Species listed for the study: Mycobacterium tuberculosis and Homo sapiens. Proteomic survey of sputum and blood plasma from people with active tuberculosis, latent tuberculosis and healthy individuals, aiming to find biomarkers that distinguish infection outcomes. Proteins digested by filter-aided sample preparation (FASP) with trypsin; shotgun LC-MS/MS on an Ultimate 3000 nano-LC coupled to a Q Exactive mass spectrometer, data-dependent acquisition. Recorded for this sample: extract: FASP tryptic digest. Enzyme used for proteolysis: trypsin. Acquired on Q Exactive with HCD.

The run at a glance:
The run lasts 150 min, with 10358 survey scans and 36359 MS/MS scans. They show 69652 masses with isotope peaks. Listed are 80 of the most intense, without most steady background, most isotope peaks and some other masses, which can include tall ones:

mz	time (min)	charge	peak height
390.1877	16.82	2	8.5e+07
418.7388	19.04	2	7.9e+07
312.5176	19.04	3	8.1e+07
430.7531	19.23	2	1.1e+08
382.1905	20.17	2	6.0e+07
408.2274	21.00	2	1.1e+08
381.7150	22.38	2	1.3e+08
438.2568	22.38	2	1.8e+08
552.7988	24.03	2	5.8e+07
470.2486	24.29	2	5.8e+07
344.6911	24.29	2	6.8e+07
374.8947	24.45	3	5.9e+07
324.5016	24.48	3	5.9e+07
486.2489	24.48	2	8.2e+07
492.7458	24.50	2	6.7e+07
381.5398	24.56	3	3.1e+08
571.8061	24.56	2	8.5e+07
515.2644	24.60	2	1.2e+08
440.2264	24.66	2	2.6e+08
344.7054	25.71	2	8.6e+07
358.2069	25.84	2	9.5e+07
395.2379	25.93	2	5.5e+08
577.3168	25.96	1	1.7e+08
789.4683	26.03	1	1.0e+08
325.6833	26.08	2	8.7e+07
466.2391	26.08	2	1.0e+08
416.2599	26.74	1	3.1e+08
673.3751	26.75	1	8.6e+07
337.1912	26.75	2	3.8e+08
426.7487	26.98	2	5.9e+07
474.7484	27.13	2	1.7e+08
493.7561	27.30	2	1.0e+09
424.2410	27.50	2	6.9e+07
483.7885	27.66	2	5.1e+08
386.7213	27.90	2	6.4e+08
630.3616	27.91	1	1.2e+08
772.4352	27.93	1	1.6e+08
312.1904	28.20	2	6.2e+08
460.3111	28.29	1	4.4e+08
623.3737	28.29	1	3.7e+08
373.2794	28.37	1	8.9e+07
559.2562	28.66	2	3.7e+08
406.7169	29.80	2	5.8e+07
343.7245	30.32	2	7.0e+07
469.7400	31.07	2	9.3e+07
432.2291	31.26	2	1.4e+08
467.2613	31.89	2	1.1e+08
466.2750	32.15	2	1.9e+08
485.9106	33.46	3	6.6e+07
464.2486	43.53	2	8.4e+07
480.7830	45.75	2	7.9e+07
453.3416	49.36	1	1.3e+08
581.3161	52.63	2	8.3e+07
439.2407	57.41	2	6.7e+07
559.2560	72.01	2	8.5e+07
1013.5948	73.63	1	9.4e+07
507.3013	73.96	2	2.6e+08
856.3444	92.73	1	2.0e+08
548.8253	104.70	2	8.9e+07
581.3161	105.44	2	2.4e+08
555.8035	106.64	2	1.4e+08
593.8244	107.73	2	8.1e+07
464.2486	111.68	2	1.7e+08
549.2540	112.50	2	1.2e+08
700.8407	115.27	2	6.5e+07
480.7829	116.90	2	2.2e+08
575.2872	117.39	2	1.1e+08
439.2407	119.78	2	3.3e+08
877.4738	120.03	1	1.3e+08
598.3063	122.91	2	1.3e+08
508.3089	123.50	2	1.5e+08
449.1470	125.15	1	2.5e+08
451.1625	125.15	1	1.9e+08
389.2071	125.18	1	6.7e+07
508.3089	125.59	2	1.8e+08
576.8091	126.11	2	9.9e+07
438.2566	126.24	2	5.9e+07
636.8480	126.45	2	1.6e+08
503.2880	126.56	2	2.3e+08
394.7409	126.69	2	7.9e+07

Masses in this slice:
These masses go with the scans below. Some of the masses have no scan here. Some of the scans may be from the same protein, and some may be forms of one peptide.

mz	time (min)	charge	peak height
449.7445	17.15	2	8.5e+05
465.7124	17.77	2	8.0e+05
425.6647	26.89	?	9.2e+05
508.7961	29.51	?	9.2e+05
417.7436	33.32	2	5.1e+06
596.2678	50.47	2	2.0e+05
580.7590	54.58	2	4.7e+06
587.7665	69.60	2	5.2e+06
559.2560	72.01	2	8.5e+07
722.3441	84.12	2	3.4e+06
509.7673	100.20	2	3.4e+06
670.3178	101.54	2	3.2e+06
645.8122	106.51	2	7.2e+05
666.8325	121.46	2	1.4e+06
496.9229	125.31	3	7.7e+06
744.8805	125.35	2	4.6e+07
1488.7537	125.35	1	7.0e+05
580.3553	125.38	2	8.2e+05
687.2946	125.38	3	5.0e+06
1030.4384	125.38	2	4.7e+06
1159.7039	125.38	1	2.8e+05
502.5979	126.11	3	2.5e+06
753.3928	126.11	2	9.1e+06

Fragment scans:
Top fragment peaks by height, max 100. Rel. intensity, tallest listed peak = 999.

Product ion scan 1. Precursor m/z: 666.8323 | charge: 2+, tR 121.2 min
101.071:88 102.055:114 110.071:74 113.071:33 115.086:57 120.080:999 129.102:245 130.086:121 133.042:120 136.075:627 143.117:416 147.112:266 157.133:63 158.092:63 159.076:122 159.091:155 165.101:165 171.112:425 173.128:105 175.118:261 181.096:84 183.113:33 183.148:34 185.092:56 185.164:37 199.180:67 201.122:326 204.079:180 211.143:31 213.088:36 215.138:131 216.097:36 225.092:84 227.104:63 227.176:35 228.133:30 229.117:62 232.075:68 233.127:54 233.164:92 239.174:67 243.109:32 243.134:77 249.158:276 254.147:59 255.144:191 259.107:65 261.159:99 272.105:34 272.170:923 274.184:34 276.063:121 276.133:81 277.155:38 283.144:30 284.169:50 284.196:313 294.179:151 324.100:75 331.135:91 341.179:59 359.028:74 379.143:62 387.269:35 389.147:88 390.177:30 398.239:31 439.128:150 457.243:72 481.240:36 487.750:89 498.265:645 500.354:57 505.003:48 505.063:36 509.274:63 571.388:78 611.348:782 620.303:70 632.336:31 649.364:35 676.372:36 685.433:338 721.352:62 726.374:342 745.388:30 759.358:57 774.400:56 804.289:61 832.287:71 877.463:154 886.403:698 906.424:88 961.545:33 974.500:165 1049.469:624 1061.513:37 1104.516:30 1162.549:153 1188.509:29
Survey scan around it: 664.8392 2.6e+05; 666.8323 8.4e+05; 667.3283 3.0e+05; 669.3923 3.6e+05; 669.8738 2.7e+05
Peak assignments:
y1 +R: 175.12
y2 +P: 272.17
y4 +PE: 498.27
y5 +L: 611.35
y6 +D: 726.37
y7 +C[Carbamidomethyl]: 886.40
y8 +Y: 1049.47
y9 +L: 1162.55
b2 +GL: 171.11
b3 +L: 284.20
y1-NH3: 158.09
y2-NH3: 255.14
y4-NH3: 481.24
a2: 143.12
internal LP-CO: 183.15
internal LL-CO: 199.18
internal DL-CO: 201.12
internal LP: 211.14
internal LL: 227.18
internal DL: 229.12
internal LY-CO: 249.16
internal C[Carbamidomethyl]D: 276.06
internal LY: 277.16
internal YC[Carbamidomethyl]: 324.10
internal C[Carbamidomethyl]DL: 389.15
internal YC[Carbamidomethyl]D: 439.13
imm(E): 102.06
imm(C(cam)): 133.04
imm(Y): 136.08
Putative peptide: GLLYC[Carbamidomethyl]DLPEPR, confident
Protein: Serotransferrin (TF, P02787)

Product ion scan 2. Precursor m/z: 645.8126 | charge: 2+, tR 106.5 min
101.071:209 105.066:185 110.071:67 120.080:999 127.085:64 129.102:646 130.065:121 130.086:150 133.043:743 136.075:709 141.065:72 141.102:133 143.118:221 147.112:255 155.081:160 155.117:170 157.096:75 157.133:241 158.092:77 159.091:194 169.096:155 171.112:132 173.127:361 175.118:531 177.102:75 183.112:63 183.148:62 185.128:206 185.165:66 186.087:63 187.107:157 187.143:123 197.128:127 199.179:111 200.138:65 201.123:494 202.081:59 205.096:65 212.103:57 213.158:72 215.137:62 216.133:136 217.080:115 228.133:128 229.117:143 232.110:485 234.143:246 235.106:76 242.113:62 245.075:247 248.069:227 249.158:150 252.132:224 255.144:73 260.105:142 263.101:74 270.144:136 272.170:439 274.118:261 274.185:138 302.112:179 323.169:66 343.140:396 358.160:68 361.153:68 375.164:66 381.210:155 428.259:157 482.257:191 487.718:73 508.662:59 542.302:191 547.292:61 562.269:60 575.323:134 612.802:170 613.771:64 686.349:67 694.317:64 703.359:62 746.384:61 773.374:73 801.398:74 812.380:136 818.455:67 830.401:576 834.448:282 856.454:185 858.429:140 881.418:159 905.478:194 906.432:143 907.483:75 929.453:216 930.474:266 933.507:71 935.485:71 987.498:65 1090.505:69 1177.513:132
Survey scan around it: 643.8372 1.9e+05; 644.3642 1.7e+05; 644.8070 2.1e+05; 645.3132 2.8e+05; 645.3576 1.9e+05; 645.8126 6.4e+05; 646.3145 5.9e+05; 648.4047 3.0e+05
Peak assignments:
y1 +R: 175.12
y2 +V: 274.19
y7: 858.43
b2 +C[Carbamidomethyl]S: 248.07
b3 +I: 361.15
b7: 812.38
y1-NH3: 158.09
b3-H2O: 343.14
a1: 133.04
imm(H): 110.07
Putative peptide: C[Carbamidomethyl]SIARHSGM[Oxidation]VR picked at isotope +1, likely
Protein: Uncharacterized protein (ERS007688_00465, A0A654TGB6, Mycobacterium tuberculosis), if the peptide is right

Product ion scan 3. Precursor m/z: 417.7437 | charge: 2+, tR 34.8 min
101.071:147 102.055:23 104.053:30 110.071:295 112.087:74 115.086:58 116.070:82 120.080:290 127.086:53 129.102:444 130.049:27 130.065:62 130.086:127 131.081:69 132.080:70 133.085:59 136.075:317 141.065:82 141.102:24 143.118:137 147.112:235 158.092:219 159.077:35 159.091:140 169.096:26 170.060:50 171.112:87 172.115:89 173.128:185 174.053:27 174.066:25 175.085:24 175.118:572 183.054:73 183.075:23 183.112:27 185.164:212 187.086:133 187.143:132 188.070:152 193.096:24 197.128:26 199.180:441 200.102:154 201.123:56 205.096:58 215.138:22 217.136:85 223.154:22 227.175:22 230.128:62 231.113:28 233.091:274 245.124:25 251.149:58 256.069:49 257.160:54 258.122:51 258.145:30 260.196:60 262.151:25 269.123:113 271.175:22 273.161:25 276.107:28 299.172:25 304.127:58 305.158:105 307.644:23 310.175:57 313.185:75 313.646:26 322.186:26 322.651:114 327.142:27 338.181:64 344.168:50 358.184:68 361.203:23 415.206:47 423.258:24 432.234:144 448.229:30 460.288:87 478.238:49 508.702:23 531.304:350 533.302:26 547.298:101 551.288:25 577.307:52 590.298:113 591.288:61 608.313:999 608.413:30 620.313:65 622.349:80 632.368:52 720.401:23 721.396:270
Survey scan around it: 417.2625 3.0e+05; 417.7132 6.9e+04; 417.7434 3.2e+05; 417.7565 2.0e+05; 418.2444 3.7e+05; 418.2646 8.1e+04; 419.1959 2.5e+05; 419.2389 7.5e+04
Peak assignments: no assignments
Putative peptide: no confident match

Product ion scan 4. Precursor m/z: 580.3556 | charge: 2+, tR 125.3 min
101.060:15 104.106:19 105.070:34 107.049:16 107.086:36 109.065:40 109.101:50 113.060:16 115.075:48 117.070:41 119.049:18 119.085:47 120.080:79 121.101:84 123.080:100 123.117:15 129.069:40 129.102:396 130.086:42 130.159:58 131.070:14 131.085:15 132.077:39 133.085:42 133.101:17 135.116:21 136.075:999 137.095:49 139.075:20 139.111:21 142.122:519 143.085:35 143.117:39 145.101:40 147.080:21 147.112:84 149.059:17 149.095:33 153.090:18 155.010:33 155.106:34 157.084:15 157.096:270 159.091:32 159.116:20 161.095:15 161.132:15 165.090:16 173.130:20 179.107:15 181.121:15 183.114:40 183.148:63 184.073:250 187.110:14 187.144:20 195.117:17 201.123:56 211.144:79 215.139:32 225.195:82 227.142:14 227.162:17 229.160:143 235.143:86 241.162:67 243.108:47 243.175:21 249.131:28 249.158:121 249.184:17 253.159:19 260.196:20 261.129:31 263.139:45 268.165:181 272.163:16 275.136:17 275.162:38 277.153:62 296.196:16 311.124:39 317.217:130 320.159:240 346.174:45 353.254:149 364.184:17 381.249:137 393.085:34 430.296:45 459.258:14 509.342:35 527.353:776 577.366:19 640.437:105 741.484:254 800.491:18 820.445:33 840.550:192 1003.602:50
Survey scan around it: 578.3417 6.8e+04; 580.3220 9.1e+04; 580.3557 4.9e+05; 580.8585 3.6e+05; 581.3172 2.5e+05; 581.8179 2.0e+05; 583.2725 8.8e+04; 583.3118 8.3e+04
Peak assignments:
y1 +K: 147.11
y2 +I: 260.20
y3 +G: 317.22
y4 +L: 430.30
y5 +P: 527.35
y6 +I: 640.44
y7 +T: 741.48
y8 +V: 840.55
b1 +[Carbamyl]-L: 157.10
b2 +Y: 320.16
y1-NH3: 130.09
a1: 129.10
internal VT-CO: 173.13
internal VT-H2O: 183.11
internal IP-CO: 183.15
internal TI-CO: 187.14
internal VT: 201.12
internal IP: 211.14
internal TI: 215.14
internal YV-CO: 235.14
internal YV: 263.14
internal PLG: 268.17
internal YVT-H2O: 346.17
internal YVT: 364.18
internal IPLG: 381.25
imm(Y): 136.08
Putative peptide: [Carbamyl]-LYVTIPLGIK, probable
Protein: BPI fold-containing family A member 1 (BPIFA1, Q9NP55)

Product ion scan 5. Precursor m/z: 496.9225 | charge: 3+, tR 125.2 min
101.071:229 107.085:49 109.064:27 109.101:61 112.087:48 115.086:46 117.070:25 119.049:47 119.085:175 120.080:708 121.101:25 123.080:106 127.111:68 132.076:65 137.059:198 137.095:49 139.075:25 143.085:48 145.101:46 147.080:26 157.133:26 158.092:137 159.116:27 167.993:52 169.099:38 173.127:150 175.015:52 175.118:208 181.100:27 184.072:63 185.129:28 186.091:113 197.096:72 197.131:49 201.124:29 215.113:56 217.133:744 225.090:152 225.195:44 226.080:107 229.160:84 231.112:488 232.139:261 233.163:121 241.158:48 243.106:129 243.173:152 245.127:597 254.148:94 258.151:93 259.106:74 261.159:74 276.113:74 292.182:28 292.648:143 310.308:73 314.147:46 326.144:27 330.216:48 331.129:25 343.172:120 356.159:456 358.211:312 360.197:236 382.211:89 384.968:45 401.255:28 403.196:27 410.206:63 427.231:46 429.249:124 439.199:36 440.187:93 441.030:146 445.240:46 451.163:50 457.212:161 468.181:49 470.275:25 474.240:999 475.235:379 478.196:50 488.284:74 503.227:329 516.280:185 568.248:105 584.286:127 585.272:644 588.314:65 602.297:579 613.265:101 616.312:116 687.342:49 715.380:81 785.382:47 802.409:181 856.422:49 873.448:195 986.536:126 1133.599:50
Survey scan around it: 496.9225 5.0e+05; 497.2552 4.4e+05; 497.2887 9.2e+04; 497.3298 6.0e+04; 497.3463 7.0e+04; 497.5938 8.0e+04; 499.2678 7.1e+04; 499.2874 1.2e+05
Peak assignments:
y1 +R: 175.12
y2 +G: 232.14
y3 +Q: 360.20
y4 +N: 474.24
y5 +Q: 602.30
y6 +I: 715.38
y7 +S: 802.41
y8 +A: 873.45
y9 +L: 986.54
y10 +F: 1133.60
b2 +[Gln->pyro-Glu]-QF: 259.11
b3 +P: 356.16
b4 +F: 503.23
b5 +L: 616.31
b6 +A: 687.34
y1-NH3: 158.09
y2-NH3: 215.11
y3-NH3: 343.17
y4-NH3: 457.21
y5-NH3: 585.27
y7-NH3: 785.38
y8-NH3: 856.42
a2: 231.11
a4: 475.24
a5: 588.31
internal LA-CO: 157.13
internal SI-CO: 173.13
internal LA: 185.13
internal SI: 201.12
internal FP-CO: 217.13
internal FL-CO: 233.16
internal QN: 243.11
internal FP: 245.13
internal FL: 261.16
internal PFL: 358.21
internal PFLA: 429.25
internal PFLAS: 516.28
imm(Q): 101.07
imm(R-NH3): 112.09
imm(F): 120.08
Putative peptide: [Gln->pyro-Glu]-QFPFLASIQNQGR, confident
Protein: Azurocidin (AZU1, P20160)

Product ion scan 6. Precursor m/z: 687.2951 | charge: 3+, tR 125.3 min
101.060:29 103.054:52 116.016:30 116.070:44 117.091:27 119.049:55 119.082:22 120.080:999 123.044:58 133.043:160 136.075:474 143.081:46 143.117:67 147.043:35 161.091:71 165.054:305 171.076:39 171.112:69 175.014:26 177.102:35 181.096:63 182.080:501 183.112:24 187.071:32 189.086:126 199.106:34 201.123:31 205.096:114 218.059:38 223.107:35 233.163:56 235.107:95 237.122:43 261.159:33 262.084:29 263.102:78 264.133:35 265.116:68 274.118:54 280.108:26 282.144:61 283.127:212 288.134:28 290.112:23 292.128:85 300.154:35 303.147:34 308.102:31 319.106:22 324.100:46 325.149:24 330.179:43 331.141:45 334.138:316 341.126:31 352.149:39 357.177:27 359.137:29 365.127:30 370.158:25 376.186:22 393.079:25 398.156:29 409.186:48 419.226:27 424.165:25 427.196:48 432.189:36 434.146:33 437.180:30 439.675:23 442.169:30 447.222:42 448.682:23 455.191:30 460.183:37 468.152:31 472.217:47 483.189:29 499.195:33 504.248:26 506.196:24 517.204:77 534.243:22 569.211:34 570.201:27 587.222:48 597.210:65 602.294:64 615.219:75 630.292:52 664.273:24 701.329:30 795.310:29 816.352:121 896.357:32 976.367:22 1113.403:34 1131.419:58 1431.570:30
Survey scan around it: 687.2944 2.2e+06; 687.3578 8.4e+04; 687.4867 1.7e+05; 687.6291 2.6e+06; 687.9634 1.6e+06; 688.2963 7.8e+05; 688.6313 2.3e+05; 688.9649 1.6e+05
Peak assignments:
y1 +Y: 182.08
y2 +T: 283.13
y3 +S: 370.16
b2 +FG: 205.10
b3 +S: 292.13
b4 +Y: 455.19
b5 +C[Carbamidomethyl]: 615.22
b10: 1131.42
y2-H2O: 265.12
y3-H2O: 352.15
b3-H2O: 274.12
b4-H2O: 437.18
b5-H2O: 597.21
b7-H2O: 795.31
b8-H2O: 896.36
b10-H2O: 1113.40
a2: 177.10
a3: 264.13
a4: 427.20
a5: 587.22
internal GI-CO: 143.12
internal ST-CO: 161.09
internal ST-H2O: 171.08
internal GI: 171.11
internal PT-H2O: 181.10
internal LS-H2O: 183.11
internal AD: 187.07
internal ST: 189.09
internal PT: 199.11
internal LS: 201.12
internal C[Carbamidomethyl]G: 218.06
internal FL-CO: 233.16
internal DF-CO: 235.11
internal FL: 261.16
internal TC[Carbamidomethyl]: 262.08
internal DF: 263.10
internal PTT-H2O: 282.14
internal PTT: 300.15
internal TC[Carbamidomethyl]G: 319.11
internal YC[Carbamidomethyl]: 324.10
internal C[Carbamidomethyl]GI: 331.14
internal ADF: 334.14
internal C[Carbamidomethyl]PT-H2O: 341.13
internal GIAD: 357.18
internal C[Carbamidomethyl]PT: 359.14
internal DFL: 376.19
internal TC[Carbamidomethyl]GI: 432.19
internal IADF: 447.22
internal C[Carbamidomethyl]PTT: 460.18
internal GSYC[Carbamidomethyl]: 468.15
internal PTTC[Carbamidomethyl]G: 517.20
internal PTTC[Carbamidomethyl]GI: 630.29
imm(F): 120.08
imm(C(cam)): 133.04
imm(Y): 136.08
Putative peptide: FGSYC[Carbamidomethyl]PTTC[Carbamidomethyl]GIADFLSTY, probable
Protein: Fibrinogen gamma chain (FGG, P02679)

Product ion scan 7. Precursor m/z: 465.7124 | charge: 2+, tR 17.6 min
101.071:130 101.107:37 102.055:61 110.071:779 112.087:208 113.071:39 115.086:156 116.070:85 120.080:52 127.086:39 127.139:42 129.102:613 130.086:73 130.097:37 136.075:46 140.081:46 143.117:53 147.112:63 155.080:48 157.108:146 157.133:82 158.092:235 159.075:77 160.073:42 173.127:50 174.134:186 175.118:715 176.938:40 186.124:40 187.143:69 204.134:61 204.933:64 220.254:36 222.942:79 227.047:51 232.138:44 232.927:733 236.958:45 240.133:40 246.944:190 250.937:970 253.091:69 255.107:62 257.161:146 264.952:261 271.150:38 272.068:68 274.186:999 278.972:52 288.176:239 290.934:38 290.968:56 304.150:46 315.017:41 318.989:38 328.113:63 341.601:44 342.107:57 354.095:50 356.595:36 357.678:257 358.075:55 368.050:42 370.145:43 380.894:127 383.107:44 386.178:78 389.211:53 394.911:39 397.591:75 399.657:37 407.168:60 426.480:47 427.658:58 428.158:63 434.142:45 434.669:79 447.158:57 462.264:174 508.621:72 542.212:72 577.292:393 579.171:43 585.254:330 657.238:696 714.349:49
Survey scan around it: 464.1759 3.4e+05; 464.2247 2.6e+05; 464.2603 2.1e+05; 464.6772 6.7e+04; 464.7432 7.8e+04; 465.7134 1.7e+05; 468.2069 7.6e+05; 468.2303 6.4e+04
Peak assignments:
y1 +R: 175.12
y2 +V: 274.19
y3 +D: 389.21
b4: 542.21
b5 +D: 657.24
y1-H2O: 157.11
y1-NH3: 158.09
y2-NH3: 257.16
b2-NH3: 272.07
b6-NH3++: 370.15
imm(Q): 101.07
imm(R-NH3): 112.09
Putative peptide: C[Carbamidomethyl]QN[Ammonia-loss]RDVR, unlikely; or C[Carbamidomethyl]Q[Ammonia-loss]NRDVR, unlikely
Protein: Lysozyme C (LYZ, P61626), if the peptide is right

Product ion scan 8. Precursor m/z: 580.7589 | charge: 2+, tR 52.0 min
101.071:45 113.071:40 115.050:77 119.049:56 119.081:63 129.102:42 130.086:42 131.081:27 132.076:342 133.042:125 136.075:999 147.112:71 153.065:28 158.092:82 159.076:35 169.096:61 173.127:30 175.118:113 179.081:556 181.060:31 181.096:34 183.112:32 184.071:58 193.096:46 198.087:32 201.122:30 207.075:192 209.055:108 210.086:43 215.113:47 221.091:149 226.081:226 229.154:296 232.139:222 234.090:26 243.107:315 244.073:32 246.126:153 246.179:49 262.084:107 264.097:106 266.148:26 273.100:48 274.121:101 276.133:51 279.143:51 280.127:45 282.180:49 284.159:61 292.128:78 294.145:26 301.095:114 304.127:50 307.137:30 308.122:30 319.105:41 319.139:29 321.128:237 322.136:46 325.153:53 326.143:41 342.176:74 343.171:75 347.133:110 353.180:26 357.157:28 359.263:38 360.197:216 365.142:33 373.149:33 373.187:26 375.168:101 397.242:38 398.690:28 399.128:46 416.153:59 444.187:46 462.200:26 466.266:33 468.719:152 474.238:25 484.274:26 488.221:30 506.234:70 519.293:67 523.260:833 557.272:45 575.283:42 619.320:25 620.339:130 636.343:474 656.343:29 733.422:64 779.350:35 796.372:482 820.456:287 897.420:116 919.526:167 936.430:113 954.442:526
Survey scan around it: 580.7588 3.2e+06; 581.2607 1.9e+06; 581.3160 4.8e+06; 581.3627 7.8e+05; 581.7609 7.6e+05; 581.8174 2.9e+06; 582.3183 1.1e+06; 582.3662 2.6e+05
Peak assignments:
y1 +R: 175.12
y2 +G: 232.14
y3 +Q: 360.20
y4 +Y: 523.26
y5 +I: 636.34
y6 +C[Carbamidomethyl]: 796.37
y6++: 398.69
y7 +T: 897.42
y8 +G: 954.44
b1 +[Carbamyl]-Y: 207.08
b2 +G: 264.10
b3 +T: 365.14
y1-NH3: 158.09
y2-NH3: 215.11
y3-NH3: 343.17
y4-NH3: 506.23
y5-NH3: 619.32
y6-NH3: 779.35
y8-H2O: 936.43
y8-H2O++: 468.72
b3-H2O: 347.13
a1: 179.08
internal GT-CO: 131.08
internal GT: 159.08
internal TC[Carbamidomethyl]-CO: 234.09
internal TC[Carbamidomethyl]-H2O: 244.07
internal C[Carbamidomethyl]I-CO: 246.13
internal TC[Carbamidomethyl]: 262.08
internal C[Carbamidomethyl]I: 274.12
internal YQ: 292.13
internal GTC[Carbamidomethyl]-H2O: 301.10
internal GTC[Carbamidomethyl]: 319.11
internal TC[Carbamidomethyl]I-H2O: 357.16
internal TC[Carbamidomethyl]I: 375.17
imm(Q): 101.07
imm(C(cam)): 133.04
imm(Y): 136.08
Putative peptide: [Carbamyl]-YGTC[Carbamidomethyl]IYQGR, probable
Protein: Neutrophil defensin 1 (DEFA1, P59665) (or a close relative)

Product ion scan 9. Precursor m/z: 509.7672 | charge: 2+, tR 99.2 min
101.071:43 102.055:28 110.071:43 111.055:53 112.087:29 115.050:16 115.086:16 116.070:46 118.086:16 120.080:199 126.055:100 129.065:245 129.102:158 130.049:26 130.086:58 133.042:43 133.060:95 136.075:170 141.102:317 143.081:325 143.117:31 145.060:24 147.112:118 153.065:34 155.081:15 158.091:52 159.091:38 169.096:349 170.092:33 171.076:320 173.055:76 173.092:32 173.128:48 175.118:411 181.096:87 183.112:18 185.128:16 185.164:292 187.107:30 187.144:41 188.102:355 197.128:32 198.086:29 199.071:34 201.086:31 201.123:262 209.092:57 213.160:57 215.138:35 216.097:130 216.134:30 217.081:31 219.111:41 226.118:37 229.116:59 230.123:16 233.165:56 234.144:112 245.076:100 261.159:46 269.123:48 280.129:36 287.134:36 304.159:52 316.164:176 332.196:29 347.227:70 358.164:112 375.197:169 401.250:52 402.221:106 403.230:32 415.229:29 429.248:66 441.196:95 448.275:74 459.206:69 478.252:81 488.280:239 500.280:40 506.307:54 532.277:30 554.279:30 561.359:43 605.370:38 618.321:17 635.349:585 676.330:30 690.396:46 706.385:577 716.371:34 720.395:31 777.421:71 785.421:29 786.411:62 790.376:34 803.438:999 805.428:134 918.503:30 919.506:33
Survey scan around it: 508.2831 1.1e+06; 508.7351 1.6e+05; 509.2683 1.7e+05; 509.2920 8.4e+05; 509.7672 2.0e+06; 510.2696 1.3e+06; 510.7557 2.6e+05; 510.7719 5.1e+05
Peak assignments:
y1 +R: 175.12
y2 +E: 304.16
y3 +A: 375.20
y4 +L: 488.28
y5 +F: 635.35
y6 +A: 706.39
y7 +P: 803.44
y7++: 402.22
b2 +NT: 216.10
y1-NH3: 158.09
y2-NH3: 287.13
y5-NH3: 618.32
y7-H2O: 785.42
y7-NH3: 786.41
b2-H2O: 198.09
b2-NH3: 199.07
a2: 188.10
internal PA-CO: 141.10
internal PA: 169.10
internal AE-CO: 173.09
internal LA: 185.13
internal AE: 201.09
internal AF: 219.11
internal FL-CO: 233.17
internal FL: 261.16
internal PAF: 316.16
internal AFL: 332.20
internal AFLA: 403.23
internal PAFL: 429.25
imm(E): 102.06
imm(R-NH3): 112.09
imm(F): 120.08
Putative peptide: NTPAFLAER, confident
Protein: Annexin A3 (ANXA3, P12429)

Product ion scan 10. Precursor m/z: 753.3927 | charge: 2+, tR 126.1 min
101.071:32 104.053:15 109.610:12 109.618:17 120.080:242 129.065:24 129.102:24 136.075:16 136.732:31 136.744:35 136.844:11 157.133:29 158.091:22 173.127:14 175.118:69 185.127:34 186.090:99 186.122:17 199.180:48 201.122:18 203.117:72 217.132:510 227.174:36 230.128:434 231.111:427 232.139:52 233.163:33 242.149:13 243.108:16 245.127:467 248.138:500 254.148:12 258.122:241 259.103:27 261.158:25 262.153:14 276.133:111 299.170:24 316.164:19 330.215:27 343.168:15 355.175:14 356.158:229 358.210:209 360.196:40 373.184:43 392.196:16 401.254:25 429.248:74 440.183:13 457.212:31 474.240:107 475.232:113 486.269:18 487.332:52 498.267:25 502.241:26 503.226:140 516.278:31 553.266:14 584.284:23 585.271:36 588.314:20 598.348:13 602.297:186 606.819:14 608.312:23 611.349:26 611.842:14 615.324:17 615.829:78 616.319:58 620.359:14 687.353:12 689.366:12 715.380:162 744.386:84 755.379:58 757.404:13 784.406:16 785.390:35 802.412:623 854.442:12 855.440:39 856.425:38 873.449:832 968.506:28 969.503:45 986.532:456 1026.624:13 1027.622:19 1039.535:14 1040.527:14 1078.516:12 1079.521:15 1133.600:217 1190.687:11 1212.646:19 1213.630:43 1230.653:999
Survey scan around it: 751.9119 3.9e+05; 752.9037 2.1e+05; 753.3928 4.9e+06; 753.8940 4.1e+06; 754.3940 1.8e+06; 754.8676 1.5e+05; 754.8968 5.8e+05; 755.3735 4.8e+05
Compared with scan 5, the neutral mass is about 17.03 Da heavier. Recurring here: that scan's y3, y4, y5, y6, y7, y8, y9 and y10. Moved by the same mass: scan 5's b2 to 276.13, b3 to 373.18.
Peak assignments:
y1 +R: 175.12
y2 +G: 232.14
y3 +Q: 360.20
y4 +N: 474.24
y5 +Q: 602.30
y6 +I: 715.38
y7 +S: 802.41
y8 +A: 873.45
y9 +L: 986.53
y10 +F: 1133.60
y11 +P: 1230.65
y11++: 615.83
y12++ +F: 689.37
b2 +QF: 276.13
b3 +P: 373.18
y1-NH3: 158.09
y3-NH3: 343.17
y4-NH3: 457.21
y5-NH3: 585.27
y7-H2O: 784.41
y7-NH3: 785.39
y8-H2O: 855.44
y8-NH3: 856.43
y9-NH3: 969.50
y11-H2O: 1212.65
y11-NH3: 1213.63
y11-H2O++: 606.82
b2-H2O: 258.12
b2-NH3: 259.10
b3-H2O: 355.18
b3-NH3: 356.16
b4-H2O: 502.24
b4-NH3: 503.23
b5-H2O: 615.32
a1: 101.07
a2: 248.14
prec-H2O++: 744.39
internal LA-CO: 157.13
internal SI-CO: 173.13
internal LA: 185.13
internal SI: 201.12
internal FP-CO: 217.13
internal FL-CO: 233.16
internal IQ: 242.15
internal QN: 243.11
internal FP: 245.13
internal FL: 261.16
internal PFL: 358.21
internal FPF: 392.20
internal PFLA: 429.25
internal PFLAS: 516.28
imm(F): 120.08
Putative peptide: QFPFLASIQNQGR, confident
Protein: Azurocidin (AZU1, P20160)

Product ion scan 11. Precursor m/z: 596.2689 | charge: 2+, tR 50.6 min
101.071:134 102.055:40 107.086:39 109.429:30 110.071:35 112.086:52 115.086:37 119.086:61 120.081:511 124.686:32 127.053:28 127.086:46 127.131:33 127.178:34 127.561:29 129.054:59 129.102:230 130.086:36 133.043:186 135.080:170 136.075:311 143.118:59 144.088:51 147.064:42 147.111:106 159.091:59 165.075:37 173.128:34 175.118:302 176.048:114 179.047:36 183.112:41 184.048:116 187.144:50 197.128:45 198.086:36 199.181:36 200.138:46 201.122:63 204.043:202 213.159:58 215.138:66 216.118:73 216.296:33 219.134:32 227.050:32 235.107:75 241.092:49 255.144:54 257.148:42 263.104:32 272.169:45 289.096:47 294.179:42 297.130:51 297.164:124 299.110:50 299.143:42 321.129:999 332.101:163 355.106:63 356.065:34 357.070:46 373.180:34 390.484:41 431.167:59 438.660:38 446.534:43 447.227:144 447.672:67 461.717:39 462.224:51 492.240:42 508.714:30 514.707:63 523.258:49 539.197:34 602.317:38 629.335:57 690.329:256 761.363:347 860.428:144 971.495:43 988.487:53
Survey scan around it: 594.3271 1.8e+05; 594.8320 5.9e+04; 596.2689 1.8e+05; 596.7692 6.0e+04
Peak assignments:
y1 +R: 175.12
y4 +GSQ: 447.23
y6 +GW: 690.33
y7 +A: 761.36
y8 +V: 860.43
y9 +Q: 988.49
b1 +[Carbamyl]-C[Carbamidomethyl]: 204.04
b2 +Q: 332.10
b3 +V: 431.17
y3-NH3: 373.18
a1: 176.05
imm(Q): 101.07
imm(R-NH3): 112.09
imm(C(cam)): 133.04
imm(W): 159.09
Putative peptide: [Carbamyl]-C[Carbamidomethyl]QVAGWGSQR, probable
Protein: Azurocidin (AZU1, P20160)

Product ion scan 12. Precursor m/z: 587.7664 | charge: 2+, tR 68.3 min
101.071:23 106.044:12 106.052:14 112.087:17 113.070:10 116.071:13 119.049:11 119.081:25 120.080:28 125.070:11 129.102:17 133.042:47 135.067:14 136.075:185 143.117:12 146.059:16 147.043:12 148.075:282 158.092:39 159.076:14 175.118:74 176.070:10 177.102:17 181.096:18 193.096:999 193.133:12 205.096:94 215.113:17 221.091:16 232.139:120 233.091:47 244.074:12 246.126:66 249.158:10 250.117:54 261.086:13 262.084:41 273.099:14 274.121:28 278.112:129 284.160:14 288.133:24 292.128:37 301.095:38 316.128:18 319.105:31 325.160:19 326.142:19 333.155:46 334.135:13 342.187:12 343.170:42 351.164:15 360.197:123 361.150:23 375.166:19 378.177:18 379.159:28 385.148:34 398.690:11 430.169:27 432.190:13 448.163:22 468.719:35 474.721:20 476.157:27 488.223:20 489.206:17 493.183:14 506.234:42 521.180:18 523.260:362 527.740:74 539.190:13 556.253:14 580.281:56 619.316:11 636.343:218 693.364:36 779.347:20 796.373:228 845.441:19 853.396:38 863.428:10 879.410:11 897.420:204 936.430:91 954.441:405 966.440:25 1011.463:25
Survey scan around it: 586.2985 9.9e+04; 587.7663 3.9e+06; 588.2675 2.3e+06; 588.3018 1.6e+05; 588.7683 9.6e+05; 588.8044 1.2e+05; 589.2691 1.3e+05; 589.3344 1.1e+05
Compared with scan 8, this peptide measures about 14.01 Da heavier. The peaks in common include scan 8's y2, y3, y4, y5, y6, y6++, y7 and y8. Shifted by that mass: that scan's b1 to 221.09, b2 to 278.11, b3 to 379.16.
Peak assignments:
y1 +R: 175.12
y2 +G: 232.14
y3 +Q: 360.20
y4 +Y: 523.26
y5 +I: 636.34
y6 +C[Carbamidomethyl]: 796.37
y6++: 398.69
y7 +T: 897.42
y8 +G: 954.44
b1 +[Carbamidomethyl]-Y: 221.09
b2 +G: 278.11
b3 +T: 379.16
b4 +C[Carbamidomethyl]: 539.19
y1-NH3: 158.09
y2-NH3: 215.11
y3-H2O: 342.19
y3-NH3: 343.17
y4-NH3: 506.23
y5-NH3: 619.32
y6-NH3: 779.35
y7-H2O: 879.41
y8-H2O: 936.43
y8-H2O++: 468.72
b3-H2O: 361.15
b4-H2O: 521.18
a1: 193.10
a2: 250.12
a3: 351.16
internal GT: 159.08
internal TC[Carbamidomethyl]-H2O: 244.07
internal C[Carbamidomethyl]I-CO: 246.13
internal TC[Carbamidomethyl]: 262.08
internal C[Carbamidomethyl]I: 274.12
internal YQ: 292.13
internal GTC[Carbamidomethyl]-H2O: 301.10
internal GTC[Carbamidomethyl]: 319.11
internal TC[Carbamidomethyl]I: 375.17
internal GTC[Carbamidomethyl]I: 432.19
imm(Q): 101.07
imm(R-NH3): 112.09
imm(C(cam)): 133.04
imm(Y): 136.08
Putative peptide: [Carbamidomethyl]-YGTC[Carbamidomethyl]IYQGR, probable
Protein: Neutrophil defensin 1 (DEFA1, P59665) (or a close relative)

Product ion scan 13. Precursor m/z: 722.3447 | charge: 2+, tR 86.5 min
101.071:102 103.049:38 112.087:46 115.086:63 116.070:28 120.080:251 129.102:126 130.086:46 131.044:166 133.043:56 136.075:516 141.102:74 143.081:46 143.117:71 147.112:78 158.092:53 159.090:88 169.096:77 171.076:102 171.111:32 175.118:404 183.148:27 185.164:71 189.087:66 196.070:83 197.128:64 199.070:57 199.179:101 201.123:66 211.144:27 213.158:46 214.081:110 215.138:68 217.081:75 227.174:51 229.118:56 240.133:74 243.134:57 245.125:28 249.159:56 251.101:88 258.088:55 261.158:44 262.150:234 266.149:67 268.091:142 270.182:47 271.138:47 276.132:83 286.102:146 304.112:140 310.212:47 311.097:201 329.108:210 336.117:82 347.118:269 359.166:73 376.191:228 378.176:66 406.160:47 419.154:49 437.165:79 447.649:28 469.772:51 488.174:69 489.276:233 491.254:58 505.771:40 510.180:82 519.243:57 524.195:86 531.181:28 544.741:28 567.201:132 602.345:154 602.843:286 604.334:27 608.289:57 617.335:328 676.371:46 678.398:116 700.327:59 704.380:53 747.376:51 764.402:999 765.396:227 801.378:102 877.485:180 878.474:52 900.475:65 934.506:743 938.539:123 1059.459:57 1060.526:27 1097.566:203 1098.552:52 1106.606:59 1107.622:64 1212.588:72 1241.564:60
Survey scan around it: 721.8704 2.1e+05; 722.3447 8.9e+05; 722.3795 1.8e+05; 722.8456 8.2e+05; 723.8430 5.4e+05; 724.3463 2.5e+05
Peak assignments:
y1 +R: 175.12
y2 +S: 262.15
y3 +N: 376.19
y4 +I: 489.28
y5 +Q: 617.34
y6 +F: 764.40
y7 +I: 877.49
y8 +G: 934.51
y9 +Y: 1097.57
y10 +D: 1212.59
b1 +[Carbamyl]-S: 131.04
b3 +TD: 347.12
b4 +Y: 510.18
b5 +G: 567.20
y1-NH3: 158.09
y2-NH3: 245.13
y3-NH3: 359.17
y6-NH3: 747.38
b2-H2O: 214.08
b3-H2O: 329.11
a1: 103.05
internal GI-CO: 143.12
internal GI: 171.11
internal TD-CO: 189.09
internal TD-H2O: 199.07
internal TD: 217.08
internal IF: 261.16
internal FQ: 276.13
internal DYG: 336.12
internal TDYG: 437.17
imm(Q): 101.07
imm(R-NH3): 112.09
imm(F): 120.08
imm(Y): 136.08
Putative peptide: [Carbamyl]-STDYGIFQINSR, probable
Protein: Lysozyme C (LYZ, P61626)

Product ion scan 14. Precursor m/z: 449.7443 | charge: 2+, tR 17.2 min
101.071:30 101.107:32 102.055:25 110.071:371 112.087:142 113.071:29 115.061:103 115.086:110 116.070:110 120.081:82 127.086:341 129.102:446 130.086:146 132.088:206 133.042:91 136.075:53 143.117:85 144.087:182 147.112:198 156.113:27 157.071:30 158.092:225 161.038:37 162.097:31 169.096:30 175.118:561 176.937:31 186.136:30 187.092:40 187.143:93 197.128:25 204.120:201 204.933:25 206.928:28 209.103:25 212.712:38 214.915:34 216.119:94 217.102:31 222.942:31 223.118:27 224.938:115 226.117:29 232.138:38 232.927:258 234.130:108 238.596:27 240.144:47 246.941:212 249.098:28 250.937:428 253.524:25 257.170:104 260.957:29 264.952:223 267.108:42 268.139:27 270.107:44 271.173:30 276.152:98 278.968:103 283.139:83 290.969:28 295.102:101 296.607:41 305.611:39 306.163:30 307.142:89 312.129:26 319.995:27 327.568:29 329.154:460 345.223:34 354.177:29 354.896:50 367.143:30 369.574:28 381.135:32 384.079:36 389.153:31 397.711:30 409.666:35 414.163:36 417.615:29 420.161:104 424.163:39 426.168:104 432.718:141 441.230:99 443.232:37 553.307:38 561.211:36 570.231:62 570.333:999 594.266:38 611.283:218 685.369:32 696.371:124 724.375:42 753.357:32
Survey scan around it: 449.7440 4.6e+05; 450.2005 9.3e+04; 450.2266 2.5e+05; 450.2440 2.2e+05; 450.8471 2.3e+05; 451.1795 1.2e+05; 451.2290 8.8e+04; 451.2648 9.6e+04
Peak assignments: no assignments
Putative peptide: not identified

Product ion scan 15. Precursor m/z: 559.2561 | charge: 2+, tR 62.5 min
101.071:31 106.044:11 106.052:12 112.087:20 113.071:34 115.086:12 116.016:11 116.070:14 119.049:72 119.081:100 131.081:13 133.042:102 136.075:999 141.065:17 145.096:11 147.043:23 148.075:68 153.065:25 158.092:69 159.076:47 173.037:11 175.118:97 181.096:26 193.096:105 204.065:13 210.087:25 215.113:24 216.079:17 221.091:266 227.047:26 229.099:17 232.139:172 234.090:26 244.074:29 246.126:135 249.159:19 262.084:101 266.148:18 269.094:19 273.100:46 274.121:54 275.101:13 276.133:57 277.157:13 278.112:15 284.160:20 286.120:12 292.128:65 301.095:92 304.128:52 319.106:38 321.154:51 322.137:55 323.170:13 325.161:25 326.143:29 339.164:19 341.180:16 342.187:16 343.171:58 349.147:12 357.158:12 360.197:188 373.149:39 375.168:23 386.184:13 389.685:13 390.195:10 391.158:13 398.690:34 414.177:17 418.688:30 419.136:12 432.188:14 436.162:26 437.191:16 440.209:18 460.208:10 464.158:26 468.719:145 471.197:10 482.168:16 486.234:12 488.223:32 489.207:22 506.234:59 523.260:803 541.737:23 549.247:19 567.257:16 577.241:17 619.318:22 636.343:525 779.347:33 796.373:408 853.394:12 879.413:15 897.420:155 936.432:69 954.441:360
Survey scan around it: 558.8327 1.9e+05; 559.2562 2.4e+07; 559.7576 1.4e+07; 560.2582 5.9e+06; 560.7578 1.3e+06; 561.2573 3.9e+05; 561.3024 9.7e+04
Against scan 12, this peptide measures about 57.02 Da lighter. The peaks in common include that scan's y2, y3, y4, y5, y6, y6++, y7 and y8. Shifted by that mass: scan 12's b2 to 221.09, b3 to 322.14, b4 to 482.17.
Peak assignments:
y1 +R: 175.12
y2 +G: 232.14
y3 +Q: 360.20
y4 +Y: 523.26
y5 +I: 636.34
y6 +C[Carbamidomethyl]: 796.37
y6++: 398.69
y7 +T: 897.42
y8 +G: 954.44
b2 +YG: 221.09
b3 +T: 322.14
b4 +C[Carbamidomethyl]: 482.17
y1-NH3: 158.09
y2-NH3: 215.11
y3-H2O: 342.19
y3-NH3: 343.17
y4-NH3: 506.23
y5-NH3: 619.32
y6-NH3: 779.35
y7-H2O: 879.41
y7-H2O++: 440.21
y8-H2O: 936.43
y8-H2O++: 468.72
b3-H2O: 304.13
b4-H2O: 464.16
b5-H2O: 577.24
a2: 193.10
internal GT-CO: 131.08
internal GT-H2O: 141.07
internal GT: 159.08
internal TC[Carbamidomethyl]-CO: 234.09
internal TC[Carbamidomethyl]-H2O: 244.07
internal C[Carbamidomethyl]I-CO: 246.13
internal TC[Carbamidomethyl]: 262.08
internal C[Carbamidomethyl]I: 274.12
internal YQ: 292.13
internal GTC[Carbamidomethyl]-H2O: 301.10
internal GTC[Carbamidomethyl]: 319.11
internal YQG: 349.15
internal TC[Carbamidomethyl]I-H2O: 357.16
internal TC[Carbamidomethyl]I: 375.17
internal GTC[Carbamidomethyl]I: 432.19
imm(Q): 101.07
imm(R-NH3): 112.09
imm(C(cam)): 133.04
imm(Y): 136.08
Putative peptide: YGTC[Carbamidomethyl]IYQGR, confident
Protein: Neutrophil defensin 1 (DEFA1, P59665) (or a close relative)

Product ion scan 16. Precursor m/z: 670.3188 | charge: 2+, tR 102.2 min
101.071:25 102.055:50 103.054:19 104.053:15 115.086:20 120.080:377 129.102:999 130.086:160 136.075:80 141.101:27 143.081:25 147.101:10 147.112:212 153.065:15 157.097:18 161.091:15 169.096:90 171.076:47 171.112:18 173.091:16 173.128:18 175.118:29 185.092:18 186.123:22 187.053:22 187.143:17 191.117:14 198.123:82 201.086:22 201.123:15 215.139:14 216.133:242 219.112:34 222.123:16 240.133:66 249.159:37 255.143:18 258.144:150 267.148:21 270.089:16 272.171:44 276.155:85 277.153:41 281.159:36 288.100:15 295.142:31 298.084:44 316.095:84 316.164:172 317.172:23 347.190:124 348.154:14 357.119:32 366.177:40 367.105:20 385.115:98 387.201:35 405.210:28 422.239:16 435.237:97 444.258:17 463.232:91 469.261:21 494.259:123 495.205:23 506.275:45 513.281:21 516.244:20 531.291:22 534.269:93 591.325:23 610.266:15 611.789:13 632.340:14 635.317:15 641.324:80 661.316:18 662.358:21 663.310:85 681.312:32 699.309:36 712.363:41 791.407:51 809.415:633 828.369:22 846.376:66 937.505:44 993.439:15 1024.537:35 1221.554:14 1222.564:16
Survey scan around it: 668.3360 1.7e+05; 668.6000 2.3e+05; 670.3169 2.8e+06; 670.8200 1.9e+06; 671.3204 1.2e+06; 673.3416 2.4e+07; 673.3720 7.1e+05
Peak assignments:
y1 +K: 147.11
y2 +E: 276.16
y3 +A: 347.19
y4 +F: 494.26
y5 +F: 641.32
y6 +A: 712.36
y7 +P: 809.42
y7++: 405.21
y8 +K: 937.51
y8++: 469.26
y9 +S: 1024.54
b3 +C[Pyro-carbamidomethyl]AT: 316.10
b7: 699.31
b8 +F: 846.38
b9 +F: 993.44
y1-H2O: 129.10
y1-NH3: 130.09
y2-H2O: 258.14
y7-H2O: 791.41
b3-H2O: 298.08
b4-H2O: 385.12
b6-H2O: 610.27
b8-H2O: 828.37
a2: 187.05
a3: 288.10
prec-H2O++: 661.32
internal PA-CO: 141.10
internal PA: 169.10
internal AT: 173.09
internal AF-CO: 191.12
internal SK-H2O: 198.12
internal AE: 201.09
internal SK: 216.13
internal AF: 219.11
internal FF-CO: 267.15
internal FF: 295.14
internal PAF: 316.16
internal FAE: 348.15
internal AFF: 366.18
internal KPAF: 444.26
internal PAFF: 463.23
internal PAFFA: 534.27
internal PAFFAE: 663.31
imm(E): 102.06
imm(F): 120.08
Putative peptide: C[Pyro-carbamidomethyl]ATSKPAFFAEK, likely
Protein: Annexin A1 (ANXA1, P04083), if the peptide is right

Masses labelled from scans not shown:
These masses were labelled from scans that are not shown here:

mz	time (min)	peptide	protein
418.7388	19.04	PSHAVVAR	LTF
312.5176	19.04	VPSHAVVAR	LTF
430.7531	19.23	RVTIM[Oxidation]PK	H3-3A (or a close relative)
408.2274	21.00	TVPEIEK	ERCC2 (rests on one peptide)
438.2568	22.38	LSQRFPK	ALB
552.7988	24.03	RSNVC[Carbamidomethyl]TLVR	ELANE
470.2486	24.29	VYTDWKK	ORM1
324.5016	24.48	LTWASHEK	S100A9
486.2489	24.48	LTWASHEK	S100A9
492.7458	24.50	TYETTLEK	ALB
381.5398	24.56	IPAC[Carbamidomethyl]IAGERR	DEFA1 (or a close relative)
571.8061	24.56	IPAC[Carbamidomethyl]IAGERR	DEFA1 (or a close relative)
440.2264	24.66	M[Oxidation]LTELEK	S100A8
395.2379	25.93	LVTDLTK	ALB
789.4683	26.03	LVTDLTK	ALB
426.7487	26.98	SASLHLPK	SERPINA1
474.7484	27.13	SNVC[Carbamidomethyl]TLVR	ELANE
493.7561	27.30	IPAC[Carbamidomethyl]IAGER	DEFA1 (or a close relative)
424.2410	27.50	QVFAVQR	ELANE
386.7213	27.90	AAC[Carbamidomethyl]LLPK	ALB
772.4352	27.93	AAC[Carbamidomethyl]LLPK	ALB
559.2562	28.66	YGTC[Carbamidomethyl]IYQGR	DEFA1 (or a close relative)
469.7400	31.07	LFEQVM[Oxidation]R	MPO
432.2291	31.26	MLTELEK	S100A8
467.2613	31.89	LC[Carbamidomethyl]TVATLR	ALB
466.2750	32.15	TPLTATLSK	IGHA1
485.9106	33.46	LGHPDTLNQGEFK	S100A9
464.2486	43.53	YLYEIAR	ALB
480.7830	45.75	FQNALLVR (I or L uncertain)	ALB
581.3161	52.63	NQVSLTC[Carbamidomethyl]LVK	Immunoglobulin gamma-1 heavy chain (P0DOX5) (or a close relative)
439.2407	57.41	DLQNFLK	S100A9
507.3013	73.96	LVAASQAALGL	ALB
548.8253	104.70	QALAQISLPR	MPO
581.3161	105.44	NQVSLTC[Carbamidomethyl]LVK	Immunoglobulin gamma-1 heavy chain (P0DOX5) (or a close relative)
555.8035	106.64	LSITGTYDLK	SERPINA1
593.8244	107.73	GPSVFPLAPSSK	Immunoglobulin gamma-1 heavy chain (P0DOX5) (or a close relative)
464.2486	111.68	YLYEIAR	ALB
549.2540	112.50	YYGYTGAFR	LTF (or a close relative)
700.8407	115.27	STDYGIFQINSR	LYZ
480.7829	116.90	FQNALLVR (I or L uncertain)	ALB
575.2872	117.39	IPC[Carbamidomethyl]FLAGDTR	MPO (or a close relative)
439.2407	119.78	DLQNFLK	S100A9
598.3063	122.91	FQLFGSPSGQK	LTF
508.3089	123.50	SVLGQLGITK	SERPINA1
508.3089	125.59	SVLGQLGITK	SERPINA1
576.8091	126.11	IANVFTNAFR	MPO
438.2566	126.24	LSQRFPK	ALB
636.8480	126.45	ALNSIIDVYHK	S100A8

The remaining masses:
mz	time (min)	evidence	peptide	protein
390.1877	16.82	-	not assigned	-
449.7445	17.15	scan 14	not assigned	-
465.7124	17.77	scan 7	C[Carbamidomethyl]QN[Ammonia-loss]RDVR (only a guess)	LYZ, if the peptide is right
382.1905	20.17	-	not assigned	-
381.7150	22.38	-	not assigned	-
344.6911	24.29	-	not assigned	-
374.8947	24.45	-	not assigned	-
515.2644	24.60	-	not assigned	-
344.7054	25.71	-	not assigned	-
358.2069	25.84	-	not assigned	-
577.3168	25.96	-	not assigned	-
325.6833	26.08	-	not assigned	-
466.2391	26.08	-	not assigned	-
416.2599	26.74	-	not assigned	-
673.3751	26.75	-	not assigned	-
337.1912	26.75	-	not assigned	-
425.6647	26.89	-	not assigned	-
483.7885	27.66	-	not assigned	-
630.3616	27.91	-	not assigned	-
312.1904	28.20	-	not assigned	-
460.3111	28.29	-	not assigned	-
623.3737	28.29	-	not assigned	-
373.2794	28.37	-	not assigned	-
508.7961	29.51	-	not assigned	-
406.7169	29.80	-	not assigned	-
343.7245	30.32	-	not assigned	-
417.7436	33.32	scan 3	not assigned	-
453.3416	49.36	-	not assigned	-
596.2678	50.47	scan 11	[Carbamyl]-C[Carbamidomethyl]QVAGWGSQR	AZU1
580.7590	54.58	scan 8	[Carbamyl]-YGTC[Carbamidomethyl]IYQGR	DEFA1 (or a close relative)
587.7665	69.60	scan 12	[Carbamidomethyl]-YGTC[Carbamidomethyl]IYQGR	DEFA1 (or a close relative)
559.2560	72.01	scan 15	YGTC[Carbamidomethyl]IYQGR	DEFA1 (or a close relative)
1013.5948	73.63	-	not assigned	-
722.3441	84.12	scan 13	[Carbamyl]-STDYGIFQINSR	LYZ
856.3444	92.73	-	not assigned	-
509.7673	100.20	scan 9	NTPAFLAER	ANXA3
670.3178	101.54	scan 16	C[Pyro-carbamidomethyl]ATSKPAFFAEK (uncertain)	ANXA1, if the peptide is right
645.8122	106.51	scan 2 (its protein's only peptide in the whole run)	C[Carbamidomethyl]SIARHSGM[Oxidation]VR picked at isotope +1 (uncertain)	Uncharacterized protein (A0A654TGB6), if the peptide is right (rests on one peptide)
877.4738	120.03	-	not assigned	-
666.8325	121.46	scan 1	GLLYC[Carbamidomethyl]DLPEPR	TF
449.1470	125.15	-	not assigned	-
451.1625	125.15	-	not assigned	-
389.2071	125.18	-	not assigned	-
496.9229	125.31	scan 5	[Gln->pyro-Glu]-QFPFLASIQNQGR	AZU1
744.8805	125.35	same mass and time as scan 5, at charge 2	[Gln->pyro-Glu]-QFPFLASIQNQGR	AZU1
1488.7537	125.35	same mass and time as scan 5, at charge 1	[Gln->pyro-Glu]-QFPFLASIQNQGR	AZU1
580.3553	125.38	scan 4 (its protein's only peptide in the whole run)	[Carbamyl]-LYVTIPLGIK	BPIFA1 (rests on one peptide)
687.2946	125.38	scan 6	FGSYC[Carbamidomethyl]PTTC[Carbamidomethyl]GIADFLSTY	FGG
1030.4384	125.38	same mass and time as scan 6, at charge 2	FGSYC[Carbamidomethyl]PTTC[Carbamidomethyl]GIADFLSTY	FGG
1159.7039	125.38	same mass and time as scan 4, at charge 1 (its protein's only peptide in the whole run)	[Carbamyl]-LYVTIPLGIK	BPIFA1 (rests on one peptide)
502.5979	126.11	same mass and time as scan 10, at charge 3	QFPFLASIQNQGR	AZU1
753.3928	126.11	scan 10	QFPFLASIQNQGR	AZU1
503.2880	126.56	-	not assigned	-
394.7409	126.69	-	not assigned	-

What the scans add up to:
- Scans 5, 10 and 11: 2 peptides of Azurocidin (AZU1, P20160). These scans cover residues 37-49 and 149-158 of its 251 residues.